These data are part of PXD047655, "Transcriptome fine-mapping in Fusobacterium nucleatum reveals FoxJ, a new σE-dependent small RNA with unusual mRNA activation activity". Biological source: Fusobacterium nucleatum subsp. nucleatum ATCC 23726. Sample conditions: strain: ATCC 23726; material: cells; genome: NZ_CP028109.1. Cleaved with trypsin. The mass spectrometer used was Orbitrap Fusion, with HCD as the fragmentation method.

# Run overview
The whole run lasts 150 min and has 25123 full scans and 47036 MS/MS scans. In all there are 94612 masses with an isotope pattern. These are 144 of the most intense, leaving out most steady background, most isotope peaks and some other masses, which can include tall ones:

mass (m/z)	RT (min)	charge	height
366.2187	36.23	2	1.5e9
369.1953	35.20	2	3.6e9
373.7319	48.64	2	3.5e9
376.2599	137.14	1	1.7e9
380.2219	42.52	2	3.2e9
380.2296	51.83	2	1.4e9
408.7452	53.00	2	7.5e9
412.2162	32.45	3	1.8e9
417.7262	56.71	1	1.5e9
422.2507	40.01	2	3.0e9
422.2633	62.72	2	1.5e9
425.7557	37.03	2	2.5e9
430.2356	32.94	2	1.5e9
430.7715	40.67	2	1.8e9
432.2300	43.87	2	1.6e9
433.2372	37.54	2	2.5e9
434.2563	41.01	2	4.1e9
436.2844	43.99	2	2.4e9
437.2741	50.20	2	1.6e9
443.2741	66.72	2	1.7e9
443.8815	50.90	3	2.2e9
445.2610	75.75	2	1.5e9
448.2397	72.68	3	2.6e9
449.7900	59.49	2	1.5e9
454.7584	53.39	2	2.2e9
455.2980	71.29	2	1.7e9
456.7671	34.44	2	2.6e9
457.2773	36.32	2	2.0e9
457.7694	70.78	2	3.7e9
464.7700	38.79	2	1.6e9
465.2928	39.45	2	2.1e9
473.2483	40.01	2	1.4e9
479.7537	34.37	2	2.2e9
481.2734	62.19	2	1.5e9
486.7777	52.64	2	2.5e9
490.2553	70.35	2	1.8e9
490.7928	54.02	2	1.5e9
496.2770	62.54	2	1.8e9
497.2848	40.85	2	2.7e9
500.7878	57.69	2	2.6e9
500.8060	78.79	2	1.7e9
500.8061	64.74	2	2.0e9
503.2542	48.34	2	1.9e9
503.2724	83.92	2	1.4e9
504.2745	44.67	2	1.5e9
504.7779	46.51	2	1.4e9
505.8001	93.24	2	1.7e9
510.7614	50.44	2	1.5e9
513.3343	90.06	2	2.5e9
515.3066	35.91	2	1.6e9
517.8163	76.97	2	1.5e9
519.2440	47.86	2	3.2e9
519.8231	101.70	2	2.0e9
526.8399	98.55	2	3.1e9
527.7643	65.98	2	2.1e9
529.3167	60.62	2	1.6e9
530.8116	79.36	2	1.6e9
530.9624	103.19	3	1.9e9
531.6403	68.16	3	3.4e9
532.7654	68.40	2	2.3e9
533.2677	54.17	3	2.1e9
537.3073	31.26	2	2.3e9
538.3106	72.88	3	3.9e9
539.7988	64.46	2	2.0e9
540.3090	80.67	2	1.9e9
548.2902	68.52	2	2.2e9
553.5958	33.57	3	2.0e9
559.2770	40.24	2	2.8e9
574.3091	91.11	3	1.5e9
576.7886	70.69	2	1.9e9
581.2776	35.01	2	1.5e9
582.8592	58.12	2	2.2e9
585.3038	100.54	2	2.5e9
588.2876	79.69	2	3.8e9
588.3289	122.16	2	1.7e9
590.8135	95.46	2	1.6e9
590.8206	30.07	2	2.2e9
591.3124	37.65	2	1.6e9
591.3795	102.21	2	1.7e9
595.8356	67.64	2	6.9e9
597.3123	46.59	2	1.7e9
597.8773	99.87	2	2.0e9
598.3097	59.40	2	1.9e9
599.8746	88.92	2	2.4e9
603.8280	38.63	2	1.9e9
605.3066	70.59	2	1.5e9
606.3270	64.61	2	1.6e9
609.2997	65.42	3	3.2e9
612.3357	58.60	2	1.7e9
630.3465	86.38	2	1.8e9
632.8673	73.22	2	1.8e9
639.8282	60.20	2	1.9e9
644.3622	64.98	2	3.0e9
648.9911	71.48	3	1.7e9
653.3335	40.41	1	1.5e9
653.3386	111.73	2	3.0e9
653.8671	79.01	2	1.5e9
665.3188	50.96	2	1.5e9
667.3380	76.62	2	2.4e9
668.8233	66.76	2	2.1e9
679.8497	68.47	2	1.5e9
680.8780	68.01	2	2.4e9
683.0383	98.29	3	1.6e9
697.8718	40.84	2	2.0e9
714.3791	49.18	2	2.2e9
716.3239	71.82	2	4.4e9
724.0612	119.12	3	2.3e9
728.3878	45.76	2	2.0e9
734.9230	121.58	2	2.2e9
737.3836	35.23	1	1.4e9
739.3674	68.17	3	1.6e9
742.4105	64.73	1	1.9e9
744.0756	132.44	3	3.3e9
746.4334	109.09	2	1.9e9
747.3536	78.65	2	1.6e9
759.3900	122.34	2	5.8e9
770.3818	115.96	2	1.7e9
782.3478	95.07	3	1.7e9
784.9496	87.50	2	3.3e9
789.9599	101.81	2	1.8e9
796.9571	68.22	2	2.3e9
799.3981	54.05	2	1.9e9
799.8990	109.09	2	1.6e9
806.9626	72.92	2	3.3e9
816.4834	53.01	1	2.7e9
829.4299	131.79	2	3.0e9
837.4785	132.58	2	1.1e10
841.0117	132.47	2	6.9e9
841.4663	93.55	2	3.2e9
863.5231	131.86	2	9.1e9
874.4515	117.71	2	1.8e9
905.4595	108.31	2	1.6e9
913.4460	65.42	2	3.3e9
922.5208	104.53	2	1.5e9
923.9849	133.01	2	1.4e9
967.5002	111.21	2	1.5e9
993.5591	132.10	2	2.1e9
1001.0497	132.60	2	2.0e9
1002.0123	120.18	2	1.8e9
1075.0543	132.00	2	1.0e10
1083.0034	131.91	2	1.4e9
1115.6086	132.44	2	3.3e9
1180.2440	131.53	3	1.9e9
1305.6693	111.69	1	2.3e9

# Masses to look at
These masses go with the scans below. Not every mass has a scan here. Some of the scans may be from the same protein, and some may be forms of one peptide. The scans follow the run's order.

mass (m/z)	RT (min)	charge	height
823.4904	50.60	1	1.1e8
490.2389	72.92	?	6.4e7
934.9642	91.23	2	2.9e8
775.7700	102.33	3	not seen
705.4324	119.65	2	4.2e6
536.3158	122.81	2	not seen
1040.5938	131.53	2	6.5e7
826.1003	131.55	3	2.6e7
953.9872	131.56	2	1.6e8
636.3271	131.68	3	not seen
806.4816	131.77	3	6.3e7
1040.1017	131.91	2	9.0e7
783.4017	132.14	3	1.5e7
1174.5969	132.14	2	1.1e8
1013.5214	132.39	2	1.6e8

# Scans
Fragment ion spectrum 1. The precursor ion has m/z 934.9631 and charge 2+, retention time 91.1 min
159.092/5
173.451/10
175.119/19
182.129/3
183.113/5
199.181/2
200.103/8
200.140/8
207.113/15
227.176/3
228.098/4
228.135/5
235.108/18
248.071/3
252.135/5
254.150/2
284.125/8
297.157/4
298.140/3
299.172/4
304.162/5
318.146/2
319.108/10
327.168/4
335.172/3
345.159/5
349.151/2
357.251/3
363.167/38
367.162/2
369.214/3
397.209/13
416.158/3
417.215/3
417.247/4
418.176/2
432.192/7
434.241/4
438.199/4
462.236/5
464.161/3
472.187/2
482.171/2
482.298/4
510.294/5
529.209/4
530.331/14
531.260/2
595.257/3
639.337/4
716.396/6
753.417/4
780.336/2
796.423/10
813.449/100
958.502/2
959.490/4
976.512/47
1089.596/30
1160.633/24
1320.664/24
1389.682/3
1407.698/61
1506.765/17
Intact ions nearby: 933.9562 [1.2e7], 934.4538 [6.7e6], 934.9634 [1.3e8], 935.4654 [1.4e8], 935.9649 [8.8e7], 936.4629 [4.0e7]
Assignments: 175.119 -> y1 +R, 304.162 -> y2 +E, 417.247 -> y3 +I, 530.331 -> y4 +L, 716.396 -> y6 +GE, 813.449 -> y7 +P, 976.512 -> y8 +Y, 1089.596 -> y9 +L, 1160.633 -> y10 +A, 1320.664 -> y11 +C(+57.02), 1407.698 -> y12 +S, 1506.765 -> y13 +V, 235.108 -> b2 +YA, 363.167 -> b3 +Q, 462.236 -> b4 +V, 780.336 -> b7 +SC(+57.02)A, 796.423 -> y7-NH3, 958.502 -> y8-H2O, 959.490 -> y8-NH3, 1389.682 -> y12-H2O, 345.159 -> b3-H2O, 531.260 -> b5-H2O, 207.113 -> a2, 335.172 -> a3, 434.241 -> a4, 199.181 -> internal-LI-CO, 200.103 -> internal-AQ, 200.140 -> internal-QV-CO, 227.176 -> internal-LI, 228.135 -> internal-QV, 248.071 -> internal-SC(+57.02), 284.125 -> internal-PGE, 299.172 -> internal-AQV, 318.146 -> internal-YPG, 319.108 -> internal-SC(+57.02)A, 397.209 -> internal-PGEL, 418.176 -> internal-VSC(+57.02)A, 432.192 -> internal-SC(+57.02)AL, 510.294 -> internal-PGELI, 639.337 -> internal-PGELIE
Putative IDs:
* YAQVSC(+57.02)ALYPGELIER (confidence 99%)
From: Sigma-54 interaction domain protein (atoC, D5RBS7)

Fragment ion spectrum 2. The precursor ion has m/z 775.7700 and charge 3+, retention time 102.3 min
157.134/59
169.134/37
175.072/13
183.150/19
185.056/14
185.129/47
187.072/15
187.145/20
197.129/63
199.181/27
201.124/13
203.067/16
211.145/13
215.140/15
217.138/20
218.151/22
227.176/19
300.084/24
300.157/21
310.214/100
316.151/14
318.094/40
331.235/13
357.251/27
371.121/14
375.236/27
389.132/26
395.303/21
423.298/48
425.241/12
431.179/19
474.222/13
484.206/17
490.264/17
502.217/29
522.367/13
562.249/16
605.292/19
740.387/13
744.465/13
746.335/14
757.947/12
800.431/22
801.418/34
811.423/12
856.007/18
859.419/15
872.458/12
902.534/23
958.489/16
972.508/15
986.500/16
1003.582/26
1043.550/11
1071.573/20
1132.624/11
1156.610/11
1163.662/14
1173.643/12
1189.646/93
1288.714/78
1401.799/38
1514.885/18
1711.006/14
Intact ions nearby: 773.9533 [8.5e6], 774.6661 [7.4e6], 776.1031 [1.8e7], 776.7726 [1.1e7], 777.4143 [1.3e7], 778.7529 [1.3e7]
Assignments: 218.151 -> y2 +AK, 331.235 -> y3 +I, 744.465 -> y7, 902.534 -> y9 +GT, 1003.582 -> y10 +T, 1132.624 -> y11 +E, 1189.646 -> y12 +G, 1288.714 -> y13 +V, 1401.799 -> y14 +I, 1514.885 -> y15 +L, 757.947 -> y15²⁺, 1711.006 -> y17 +PV, 856.007 -> y17²⁺, 185.129 -> b2 +IA, 300.157 -> b3 +D, 502.217 -> b5 +SD, 811.423 -> b8 +LPV, 201.124 -> y2-NH3, 484.206 -> b5-H2O, 157.134 -> a2, 474.222 -> a5, 300.084 -> internal-DSD-H2O, 310.214 -> internal-LPV, 316.151 -> internal-SDL, 318.094 -> internal-DSD, 389.132 -> internal-ADSD, 423.298 -> internal-LPVL, 425.241 -> internal-DLPV, 431.179 -> internal-DSDL, 522.367 -> internal-PVLIV
Putative IDs:
* IADSDLPVLIVGETGTGKDIIAK (confidence 99%)
From: Sigma-54 interaction domain protein (atoC, D5RBS7)

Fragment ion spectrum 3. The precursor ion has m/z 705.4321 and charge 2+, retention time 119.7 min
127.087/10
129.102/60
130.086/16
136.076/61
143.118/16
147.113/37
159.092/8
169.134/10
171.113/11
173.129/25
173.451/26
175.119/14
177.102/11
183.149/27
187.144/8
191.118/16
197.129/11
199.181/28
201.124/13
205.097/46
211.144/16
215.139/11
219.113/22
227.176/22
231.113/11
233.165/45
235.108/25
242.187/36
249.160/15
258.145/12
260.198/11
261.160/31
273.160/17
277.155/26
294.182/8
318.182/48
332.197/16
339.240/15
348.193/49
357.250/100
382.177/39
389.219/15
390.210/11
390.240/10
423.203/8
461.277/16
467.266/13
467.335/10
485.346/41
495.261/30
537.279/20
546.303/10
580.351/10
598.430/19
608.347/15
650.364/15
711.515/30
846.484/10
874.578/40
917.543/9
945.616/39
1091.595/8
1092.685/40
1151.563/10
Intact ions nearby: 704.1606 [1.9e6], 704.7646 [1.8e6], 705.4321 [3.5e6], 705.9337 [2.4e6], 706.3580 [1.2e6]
Assignments: 147.113 -> y1 +K, 260.198 -> y2 +I, 357.250 -> y3 +P, 485.346 -> y4 +K, 598.430 -> y5 +L, 711.515 -> y6 +L, 874.578 -> y7 +Y, 945.616 -> y8 +A, 1092.685 -> y9 +F, 205.097 -> b2 +FG, 318.182 -> b3 +I, 129.102 -> y1-H2O, 130.086 -> y1-NH3, 242.187 -> y2-H2O, 339.240 -> y3-H2O, 467.335 -> y4-H2O, 177.102 -> a2, 332.197 -> internal-IFA, 348.193 -> internal-AYL, 382.177 -> internal-FAY, 389.219 -> internal-GIFA, 390.240 -> internal-YLL, 461.277 -> internal-AYLL, 495.261 -> internal-IFAY, 136.076 -> Imm-Y
Putative IDs:
* FGIFAYLLKPIK (confidence 99%)
From: Sigma-54 interaction domain protein (atoC, D5RBS7)

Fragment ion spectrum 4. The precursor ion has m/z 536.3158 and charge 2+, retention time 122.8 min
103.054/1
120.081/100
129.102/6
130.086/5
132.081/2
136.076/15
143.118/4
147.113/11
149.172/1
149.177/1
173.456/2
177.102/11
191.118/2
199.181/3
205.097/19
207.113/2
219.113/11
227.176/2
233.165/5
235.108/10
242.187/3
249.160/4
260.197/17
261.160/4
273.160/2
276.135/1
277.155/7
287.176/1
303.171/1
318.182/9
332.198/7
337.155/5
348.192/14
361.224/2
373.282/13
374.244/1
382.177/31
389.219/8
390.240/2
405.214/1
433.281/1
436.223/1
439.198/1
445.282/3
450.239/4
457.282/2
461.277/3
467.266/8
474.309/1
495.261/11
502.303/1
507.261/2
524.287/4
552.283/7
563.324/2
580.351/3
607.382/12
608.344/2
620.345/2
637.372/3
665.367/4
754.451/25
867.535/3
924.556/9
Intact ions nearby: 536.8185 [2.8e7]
Against scan 3, the neutral mass is about 338.23 Da lighter. Recurring here: that scan's b2, b3, y1 and y2. Shifted by that mass: that scan's y6 to 373.282 (y3 here), y8 to 607.382 (y5 here), y9 to 754.451 (y6 here).
Assignments: 147.113 -> y1 +K, 260.197 -> y2 +L, 373.282 -> y3 +L, 607.382 -> y5 +AY, 754.451 -> y6 +F, 867.535 -> y7 +I, 924.556 -> y8 +G, 205.097 -> b2 +FG, 318.182 -> b3 +I, 129.102 -> y1-H2O, 130.086 -> y1-NH3, 242.187 -> y2-H2O, 177.102 -> a2, 191.118 -> internal-FA-CO, 199.181 -> internal-LL-CO, 207.113 -> internal-AY-CO, 219.113 -> internal-FA, 227.176 -> internal-LL, 233.165 -> internal-IF-CO, 235.108 -> internal-AY, 249.160 -> internal-YL-CO, 261.160 -> internal-IF, 277.155 -> internal-YL, 332.198 -> internal-IFA, 348.192 -> internal-AYL, 382.177 -> internal-FAY, 389.219 -> internal-GIFA, 390.240 -> internal-YLL, 461.277 -> internal-AYLL, 495.261 -> internal-IFAY, 120.081 -> Imm-F, 136.076 -> Imm-Y
Putative IDs:
* FGIFAYLLK (confidence 99%)
From: Sigma-54 interaction domain protein (atoC, D5RBS7)

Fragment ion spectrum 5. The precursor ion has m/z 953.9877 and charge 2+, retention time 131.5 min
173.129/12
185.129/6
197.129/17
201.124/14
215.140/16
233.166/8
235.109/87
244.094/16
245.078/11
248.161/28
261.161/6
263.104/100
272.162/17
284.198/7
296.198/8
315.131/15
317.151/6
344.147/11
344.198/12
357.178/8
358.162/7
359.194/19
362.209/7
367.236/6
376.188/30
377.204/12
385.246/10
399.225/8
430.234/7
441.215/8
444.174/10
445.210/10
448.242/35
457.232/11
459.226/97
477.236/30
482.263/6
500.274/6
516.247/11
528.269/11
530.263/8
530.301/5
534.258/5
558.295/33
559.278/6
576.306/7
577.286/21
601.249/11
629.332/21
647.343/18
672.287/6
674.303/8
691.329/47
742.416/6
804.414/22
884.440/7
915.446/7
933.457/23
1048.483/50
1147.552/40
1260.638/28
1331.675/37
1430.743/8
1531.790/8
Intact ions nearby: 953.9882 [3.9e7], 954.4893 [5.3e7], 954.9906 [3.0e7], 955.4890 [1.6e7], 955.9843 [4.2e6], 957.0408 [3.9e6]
Assignments: 248.161 -> y2 +TK, 377.204 -> y3 +E, 448.242 -> y4 +A, 577.286 -> y5 +E, 691.329 -> y6 +N, 804.414 -> y7 +I, 933.457 -> y8 +E, 1048.483 -> y9 +D, 1147.552 -> y10 +V, 1260.638 -> y11 +L, 1331.675 -> y12 +A, 1430.743 -> y13 +V, 1531.790 -> y14 +T, 263.104 -> b2 +DF, 376.188 -> b3 +I, 477.236 -> b4 +T, 576.306 -> b5 +V, 647.343 -> b6 +A, 359.194 -> y3-H2O, 430.234 -> y4-H2O, 559.278 -> y5-H2O, 674.303 -> y6-NH3, 915.446 -> y8-H2O, 459.226 -> b4-H2O, 558.295 -> b5-H2O, 629.332 -> b6-H2O, 742.416 -> b7-H2O, 235.109 -> a2, 173.129 -> internal-TV-CO, 185.129 -> internal-AL, 197.129 -> internal-IT-H2O, 201.124 -> internal-TV, 215.140 -> internal-IT, 233.166 -> internal-FI-CO, 244.094 -> internal-NE, 245.078 -> internal-DE, 261.161 -> internal-FI, 272.162 -> internal-TVA, 284.198 -> internal-VAL, 315.131 -> internal-NEA, 344.147 -> internal-VDE, 344.198 -> internal-FIT-H2O, 357.178 -> internal-EIN, 358.162 -> internal-DEI, 362.209 -> internal-FIT, 385.246 -> internal-ITVA, 399.225 -> internal-ALVD, 444.174 -> internal-NEAE, 457.232 -> internal-LVDE
Putative IDs:
* DFITVALVDEINEAETK (confidence 99%)
From: Sigma-54 interaction domain protein (atoC, D5RBS7)

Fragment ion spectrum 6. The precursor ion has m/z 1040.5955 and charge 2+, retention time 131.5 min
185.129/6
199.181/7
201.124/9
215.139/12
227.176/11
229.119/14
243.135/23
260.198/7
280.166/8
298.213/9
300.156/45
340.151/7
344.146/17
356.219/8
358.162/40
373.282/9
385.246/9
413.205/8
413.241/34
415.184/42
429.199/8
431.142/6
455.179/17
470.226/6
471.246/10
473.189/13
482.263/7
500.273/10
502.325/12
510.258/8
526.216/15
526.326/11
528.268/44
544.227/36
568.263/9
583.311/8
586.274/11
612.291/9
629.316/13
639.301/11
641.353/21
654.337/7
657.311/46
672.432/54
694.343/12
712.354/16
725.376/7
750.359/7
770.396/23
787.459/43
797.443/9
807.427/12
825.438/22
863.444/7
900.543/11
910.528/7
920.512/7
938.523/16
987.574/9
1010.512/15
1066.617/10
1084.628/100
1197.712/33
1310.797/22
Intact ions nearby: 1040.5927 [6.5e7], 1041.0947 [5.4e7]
Assignments: 260.198 -> y2 +IK, 373.282 -> y3 +L, 502.325 -> y4 +E, 672.432 -> y6 +GL, 787.459 -> y7 +N(+0.98), 900.543 -> y8 +L, 987.574 -> y9 +S, 1084.628 -> y10 +P, 1197.712 -> y11 +L, 1310.797 -> y12 +I, 243.135 -> b2 +IE, 358.162 -> b3 +D, 471.246 -> b4 +L, 586.274 -> b5 +D, 657.311 -> b6 +A, 770.396 -> b7 +I, 1066.617 -> y10-H2O, 910.528 -> y17-H2O²⁺, 340.151 -> b3-H2O, 568.263 -> b5-H2O, 639.301 -> b6-H2O, 215.139 -> a2, 629.316 -> a6, 185.129 -> internal-AI, 199.181 -> internal-II-CO, 201.124 -> internal-SL, 227.176 -> internal-II, 229.119 -> internal-DL, 298.213 -> internal-AII, 300.156 -> internal-LDA, 344.146 -> internal-DLD, 356.219 -> internal-LEL, 413.205 -> internal-PSLN(+0.98), 413.241 -> internal-LDAI, 415.184 -> internal-DLDA, 470.226 -> internal-PSLN(+0.98)G, 473.189 -> internal-EDLD, 583.311 -> internal-PSLN(+0.98)GL
Putative IDs:
* IEDLDAIILPSLN(+0.98)GLELIK (confidence 99%)
From: Sigma-54 interaction domain protein (atoC, D5RBS7)

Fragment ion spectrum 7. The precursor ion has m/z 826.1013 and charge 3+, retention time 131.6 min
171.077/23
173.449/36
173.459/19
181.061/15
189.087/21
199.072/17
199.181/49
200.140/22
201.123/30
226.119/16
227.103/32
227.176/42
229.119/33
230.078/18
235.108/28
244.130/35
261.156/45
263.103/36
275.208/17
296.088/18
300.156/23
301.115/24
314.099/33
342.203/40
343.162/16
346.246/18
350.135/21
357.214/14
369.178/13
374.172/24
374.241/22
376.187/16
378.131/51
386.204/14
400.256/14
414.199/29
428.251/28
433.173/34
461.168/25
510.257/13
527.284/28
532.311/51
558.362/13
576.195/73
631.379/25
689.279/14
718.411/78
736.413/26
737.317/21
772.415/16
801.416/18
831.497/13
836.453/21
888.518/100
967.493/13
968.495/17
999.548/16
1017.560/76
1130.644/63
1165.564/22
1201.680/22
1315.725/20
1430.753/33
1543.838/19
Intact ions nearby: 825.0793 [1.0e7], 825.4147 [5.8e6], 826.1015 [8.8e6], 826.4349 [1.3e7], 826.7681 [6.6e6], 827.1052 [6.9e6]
Assignments: 275.208 -> y2 +KK, 346.246 -> y3 +A, 532.311 -> y5 +GE, 631.379 -> y6 +V, 718.411 -> y7 +S, 831.497 -> y8 +I, 888.518 -> y9 +G, 1017.560 -> y10 +E, 1130.644 -> y11 +L, 1201.680 -> y12 +A, 1315.725 -> y13 +N, 1430.753 -> y14 +D, 1543.838 -> y15 +L, 772.415 -> y15²⁺, 199.072 -> b2-H2O, 314.099 -> b3-H2O, 461.168 -> b4-H2O, 576.195 -> b5-H2O, 689.279 -> b6-H2O, 189.087 -> a2, 199.181 -> internal-LI-CO, 200.140 -> internal-AK, 201.123 -> internal-IS, 226.119 -> internal-SVG-H2O, 227.176 -> internal-LI, 229.119 -> internal-DL, 230.078 -> internal-DN, 235.108 -> internal-DF-CO, 244.130 -> internal-SVG, 263.103 -> internal-DF, 300.156 -> internal-LEG, 301.115 -> internal-DNA, 342.203 -> internal-DLI, 343.162 -> internal-LDN, 350.135 -> internal-SDF, 357.214 -> internal-GISV, 376.187 -> internal-FDL, 378.131 -> internal-DFD, 386.204 -> internal-GEAK, 414.199 -> internal-LDNA
Putative IDs:
* ESDFDLILLDNALEGISVGEAKK (confidence 99%)
From: Sigma-54 interaction domain protein (atoC, D5RBS7)

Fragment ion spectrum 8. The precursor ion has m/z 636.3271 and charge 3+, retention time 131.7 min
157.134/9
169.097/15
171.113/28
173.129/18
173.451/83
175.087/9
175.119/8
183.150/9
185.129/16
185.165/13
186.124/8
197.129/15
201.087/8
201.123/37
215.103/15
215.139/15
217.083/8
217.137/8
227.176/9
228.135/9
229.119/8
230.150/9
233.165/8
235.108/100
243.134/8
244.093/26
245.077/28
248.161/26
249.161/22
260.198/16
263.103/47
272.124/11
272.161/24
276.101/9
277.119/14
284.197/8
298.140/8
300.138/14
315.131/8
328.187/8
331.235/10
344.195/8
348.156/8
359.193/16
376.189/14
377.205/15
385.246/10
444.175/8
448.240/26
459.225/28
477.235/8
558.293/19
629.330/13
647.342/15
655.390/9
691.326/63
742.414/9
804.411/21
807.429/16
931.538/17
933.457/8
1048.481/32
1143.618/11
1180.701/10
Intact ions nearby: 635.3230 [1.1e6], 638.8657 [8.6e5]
The same neutral mass as scan 5, in a different charge state and at about the same time. Recurring here: scan 5's b6, y2, y3, y4, y6, y7, y8 and y9.
Assignments: 248.161 -> y2 +TK, 377.205 -> y3 +E, 448.240 -> y4 +A, 691.326 -> y6 +NE, 804.411 -> y7 +I, 933.457 -> y8 +E, 1048.481 -> y9 +D, 263.103 -> b2 +DF, 376.189 -> b3 +I, 477.235 -> b4 +T, 647.342 -> b6 +VA, 230.150 -> y2-H2O, 359.193 -> y3-H2O, 459.225 -> b4-H2O, 558.293 -> b5-H2O, 629.330 -> b6-H2O, 742.414 -> b7-H2O, 235.108 -> a2, 157.134 -> internal-AL-CO, 171.113 -> internal-VA, 173.129 -> internal-TV-CO, 185.129 -> internal-AL, 197.129 -> internal-IT-H2O, 201.087 -> internal-EA, 201.123 -> internal-TV, 215.103 -> internal-VD, 215.139 -> internal-IT, 217.083 -> internal-DE-CO, 228.135 -> internal-IN, 243.134 -> internal-EI, 244.093 -> internal-NE, 245.077 -> internal-DE, 272.161 -> internal-TVA, 284.197 -> internal-VAL, 315.131 -> internal-NEA, 328.187 -> internal-LVD, 385.246 -> internal-ITVA, 444.175 -> internal-NEAE
Putative IDs:
* DFITVALVDEINEAETK (confidence 99%)
From: Sigma-54 interaction domain protein (atoC, D5RBS7)

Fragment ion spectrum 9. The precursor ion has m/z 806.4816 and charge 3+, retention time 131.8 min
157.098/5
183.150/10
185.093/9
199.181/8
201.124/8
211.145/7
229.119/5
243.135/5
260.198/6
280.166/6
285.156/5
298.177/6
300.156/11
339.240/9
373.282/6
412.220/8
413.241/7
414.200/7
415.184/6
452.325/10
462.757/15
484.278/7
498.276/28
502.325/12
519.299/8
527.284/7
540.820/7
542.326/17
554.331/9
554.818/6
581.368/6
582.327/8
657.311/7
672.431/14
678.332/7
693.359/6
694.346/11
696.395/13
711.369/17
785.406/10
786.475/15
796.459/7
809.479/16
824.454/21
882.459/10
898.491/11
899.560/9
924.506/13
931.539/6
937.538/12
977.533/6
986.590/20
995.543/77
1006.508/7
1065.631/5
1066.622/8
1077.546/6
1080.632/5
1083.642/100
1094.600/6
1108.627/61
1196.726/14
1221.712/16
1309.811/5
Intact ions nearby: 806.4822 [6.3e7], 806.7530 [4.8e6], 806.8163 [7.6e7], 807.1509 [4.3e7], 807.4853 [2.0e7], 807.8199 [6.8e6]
Relative to scan 6, the neutral mass is about 337.25 Da heavier. Shared peaks include scan 6's y2, y3, y4 and y6.
Assignments: 260.198 -> y2 +IK, 373.282 -> y3 +L, 502.325 -> y4 +E, 672.431 -> y6 +GL, 786.475 -> y7 +N, 899.560 -> y8 +L, 986.590 -> y9 +S, 1083.642 -> y10 +P, 542.326 -> y10²⁺, 1196.726 -> y11 +L, 1309.811 -> y12 +I, 211.145 -> b2 +PI, 339.240 -> b3 +K, 452.325 -> b4 +I, 581.368 -> b5 +E, 696.395 -> b6 +D, 809.479 -> b7 +L, 924.506 -> b8 +D, 462.757 -> b8²⁺, 995.543 -> b9 +A, 498.276 -> b9²⁺, 1108.627 -> b10 +I, 554.818 -> b10²⁺, 1221.712 -> b11 +I, 1065.631 -> y10-H2O, 1066.622 -> y10-NH3, 977.533 -> b9-H2O, 183.150 -> a2, 1080.632 -> a10, 157.098 -> internal-PS-CO, 185.093 -> internal-PS, 201.124 -> internal-SL, 229.119 -> internal-DL, 243.135 -> internal-IE, 280.166 -> internal-LPS-H2O, 285.156 -> internal-LNG, 298.177 -> internal-LPS, 300.156 -> internal-LDA, 412.220 -> internal-PSLN, 413.241 -> internal-LDAI, 414.200 -> internal-NGLE, 415.184 -> internal-DLDA, 582.327 -> internal-PSLNGL
Putative IDs:
* PIKIEDLDAIILPSLNGLELIK (confidence 99%)
From: Sigma-54 interaction domain protein (atoC, D5RBS7)

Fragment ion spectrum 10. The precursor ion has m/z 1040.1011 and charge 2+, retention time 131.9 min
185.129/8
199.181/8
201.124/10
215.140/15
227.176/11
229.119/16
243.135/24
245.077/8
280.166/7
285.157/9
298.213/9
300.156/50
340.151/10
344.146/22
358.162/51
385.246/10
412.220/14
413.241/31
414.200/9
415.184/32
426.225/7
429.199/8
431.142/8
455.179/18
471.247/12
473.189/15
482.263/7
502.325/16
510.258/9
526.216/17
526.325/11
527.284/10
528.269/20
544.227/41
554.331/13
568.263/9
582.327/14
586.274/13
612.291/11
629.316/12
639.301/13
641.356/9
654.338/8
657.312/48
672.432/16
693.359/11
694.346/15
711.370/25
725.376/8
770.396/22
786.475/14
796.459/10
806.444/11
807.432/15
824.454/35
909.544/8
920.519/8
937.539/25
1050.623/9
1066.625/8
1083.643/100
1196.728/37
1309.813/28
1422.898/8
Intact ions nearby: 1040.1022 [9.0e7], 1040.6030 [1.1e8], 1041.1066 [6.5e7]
Compared with scan 6, this peptide measures about 0.99 Da lighter. The peaks in common include scan 6's b2, b3, b4, b5, b6, b7, y4 and y6. Shifted by that mass: scan 6's y7 to 786.475, y10 to 1083.643, y11 to 1196.728, y12 to 1309.813.
Assignments: 502.325 -> y4, 672.432 -> y6 +GL, 786.475 -> y7 +N, 1083.643 -> y10 +PSL, 1196.728 -> y11 +L, 1309.813 -> y12 +I, 1422.898 -> y13 +I, 243.135 -> b2 +IE, 358.162 -> b3 +D, 471.247 -> b4 +L, 586.274 -> b5 +D, 657.312 -> b6 +A, 770.396 -> b7 +I, 1066.625 -> y10-NH3, 340.151 -> b3-H2O, 568.263 -> b5-H2O, 639.301 -> b6-H2O, 215.140 -> a2, 629.316 -> a6, 185.129 -> internal-AI, 199.181 -> internal-II-CO, 201.124 -> internal-SL, 227.176 -> internal-II, 229.119 -> internal-DL, 245.077 -> internal-ED, 285.157 -> internal-LNG, 298.213 -> internal-AII, 300.156 -> internal-LDA, 344.146 -> internal-DLD, 412.220 -> internal-PSLN, 413.241 -> internal-LDAI, 414.200 -> internal-NGLE, 415.184 -> internal-DLDA, 473.189 -> internal-EDLD, 582.327 -> internal-PSLNGL
Putative IDs:
* IEDLDAIILPSLNGLELIK (confidence 99%)
From: Sigma-54 interaction domain protein (atoC, D5RBS7)

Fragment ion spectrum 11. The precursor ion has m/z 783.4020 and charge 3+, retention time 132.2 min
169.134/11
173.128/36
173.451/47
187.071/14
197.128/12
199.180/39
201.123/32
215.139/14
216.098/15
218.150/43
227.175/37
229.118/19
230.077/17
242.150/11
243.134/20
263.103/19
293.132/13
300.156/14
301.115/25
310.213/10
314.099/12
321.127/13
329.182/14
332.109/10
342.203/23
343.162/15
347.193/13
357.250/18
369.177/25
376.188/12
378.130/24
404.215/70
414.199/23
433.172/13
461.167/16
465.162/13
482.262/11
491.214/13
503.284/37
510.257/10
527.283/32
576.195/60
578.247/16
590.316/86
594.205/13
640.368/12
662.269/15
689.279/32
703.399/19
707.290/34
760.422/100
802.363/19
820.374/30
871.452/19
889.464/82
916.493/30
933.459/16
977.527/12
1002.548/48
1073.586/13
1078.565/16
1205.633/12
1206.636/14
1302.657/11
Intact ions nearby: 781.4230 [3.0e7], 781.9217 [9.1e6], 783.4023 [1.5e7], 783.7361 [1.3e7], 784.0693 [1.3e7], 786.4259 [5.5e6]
Compared with scan 7, this peptide measures about 128.10 Da lighter. Moved by the same mass: that scan's y3 to 218.150 (y2 here), y5 to 404.215 (y4 here), y6 to 503.284 (y5 here), y7 to 590.316 (y6 here), y8 to 703.399 (y7 here).
Assignments: 218.150 -> y2 +AK, 347.193 -> y3 +E, 404.215 -> y4 +G, 503.284 -> y5 +V, 590.316 -> y6 +S, 703.399 -> y7 +I, 760.422 -> y8 +G, 889.464 -> y9 +E, 1002.548 -> y10 +L, 1073.586 -> y11 +A, 1302.657 -> y13 +DN, 332.109 -> b3 +ESD, 594.205 -> b5 +FD, 707.290 -> b6 +L, 820.374 -> b7 +I, 933.459 -> b8 +L, 201.123 -> y2-NH3, 329.182 -> y3-H2O, 871.452 -> y9-H2O, 314.099 -> b3-H2O, 461.167 -> b4-H2O, 576.195 -> b5-H2O, 689.279 -> b6-H2O, 802.363 -> b7-H2O, 187.071 -> internal-EG, 199.180 -> internal-LI-CO, 215.139 -> internal-LE-CO, 227.175 -> internal-LI, 229.118 -> internal-DL, 230.077 -> internal-DN, 243.134 -> internal-LE, 263.103 -> internal-DF, 300.156 -> internal-LEG, 301.115 -> internal-DNA, 342.203 -> internal-DLI, 343.162 -> internal-LDN, 376.188 -> internal-FDL, 378.130 -> internal-DFD, 414.199 -> internal-LDNA, 465.162 -> internal-SDFD, 491.214 -> internal-DFDL
Putative IDs:
* ESDFDLILLDNALEGISVGEAK (confidence 99%)
From: Sigma-54 interaction domain protein (atoC, D5RBS7)

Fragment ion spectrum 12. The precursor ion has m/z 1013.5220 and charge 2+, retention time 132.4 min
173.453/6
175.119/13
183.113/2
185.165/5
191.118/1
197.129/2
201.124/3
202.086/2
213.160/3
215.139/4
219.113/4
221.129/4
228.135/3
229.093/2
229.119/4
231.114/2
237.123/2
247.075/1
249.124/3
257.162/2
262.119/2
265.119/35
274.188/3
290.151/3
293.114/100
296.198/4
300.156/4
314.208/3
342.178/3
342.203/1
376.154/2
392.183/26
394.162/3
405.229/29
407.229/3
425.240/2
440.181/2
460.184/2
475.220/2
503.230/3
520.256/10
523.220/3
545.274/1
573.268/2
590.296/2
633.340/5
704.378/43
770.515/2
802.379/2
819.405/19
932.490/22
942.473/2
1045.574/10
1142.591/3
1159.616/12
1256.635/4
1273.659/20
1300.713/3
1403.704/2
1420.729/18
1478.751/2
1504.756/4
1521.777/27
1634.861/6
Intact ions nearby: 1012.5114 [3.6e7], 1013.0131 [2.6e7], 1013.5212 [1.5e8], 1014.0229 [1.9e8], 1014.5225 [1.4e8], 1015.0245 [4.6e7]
Assignments: 175.119 -> y1 +R, 274.188 -> y2 +V, 405.229 -> y3 +M, 520.256 -> y4 +D, 633.340 -> y5 +I, 704.378 -> y6 +A, 819.405 -> y7 +D, 932.490 -> y8 +L, 1045.574 -> y9 +L, 1159.616 -> y10 +N, 1273.659 -> y11 +N, 1420.729 -> y12 +F, 1521.777 -> y13 +T, 1634.861 -> y14 +I, 293.114 -> b2 +YE, 392.183 -> b3 +V, 257.162 -> y2-NH3, 503.230 -> y4-NH3, 802.379 -> y7-NH3, 1142.591 -> y10-NH3, 1256.635 -> y11-NH3, 1403.704 -> y12-NH3, 1504.756 -> y13-NH3, 265.119 -> a2, 185.165 -> internal-VI-CO, 197.129 -> internal-IT-H2O, 201.124 -> internal-EV-CO, 213.160 -> internal-VI, 215.139 -> internal-IT, 221.129 -> internal-TF-CO, 228.135 -> internal-NL, 229.093 -> internal-NN, 229.119 -> internal-EV, 231.114 -> internal-MV, 247.075 -> internal-DM, 249.124 -> internal-TF, 262.119 -> internal-FN, 296.198 -> internal-VIT-H2O, 300.156 -> internal-LDA, 314.208 -> internal-VIT, 342.178 -> internal-NNL, 342.203 -> internal-EVI
Putative IDs:
* YEVITFNNLLDAIDMVR (confidence 99%)
From: Sigma-54 interaction domain protein (atoC, D5RBS7)

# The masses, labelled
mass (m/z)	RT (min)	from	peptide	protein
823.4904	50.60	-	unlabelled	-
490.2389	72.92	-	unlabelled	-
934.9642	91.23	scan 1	YAQVSC(+57.02)ALYPGELIER	atoC
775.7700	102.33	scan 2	IADSDLPVLIVGETGTGKDIIAK	atoC
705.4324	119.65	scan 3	FGIFAYLLKPIK	atoC
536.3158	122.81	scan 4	FGIFAYLLK	atoC
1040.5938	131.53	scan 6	IEDLDAIILPSLN(+0.98)GLELIK	atoC
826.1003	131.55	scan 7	ESDFDLILLDNALEGISVGEAKK	atoC
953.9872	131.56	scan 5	DFITVALVDEINEAETK	atoC
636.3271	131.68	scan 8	DFITVALVDEINEAETK	atoC
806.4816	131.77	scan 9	PIKIEDLDAIILPSLNGLELIK	atoC
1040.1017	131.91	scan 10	IEDLDAIILPSLNGLELIK	atoC
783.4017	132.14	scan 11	ESDFDLILLDNALEGISVGEAK	atoC
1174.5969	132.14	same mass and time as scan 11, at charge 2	ESDFDLILLDNALEGISVGEAK	atoC
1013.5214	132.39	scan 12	YEVITFNNLLDAIDMVR	atoC

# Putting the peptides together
- Scans 1, 2, 3, 4, 5, 6, 7, 8, 9, 10, 11 and 12: 10 peptides of Sigma-54 interaction domain protein (atoC, D5RBS7). These scans cover residues 26-65, 73-89, 94-124, 159-181 and 194-209 of its 461 residues.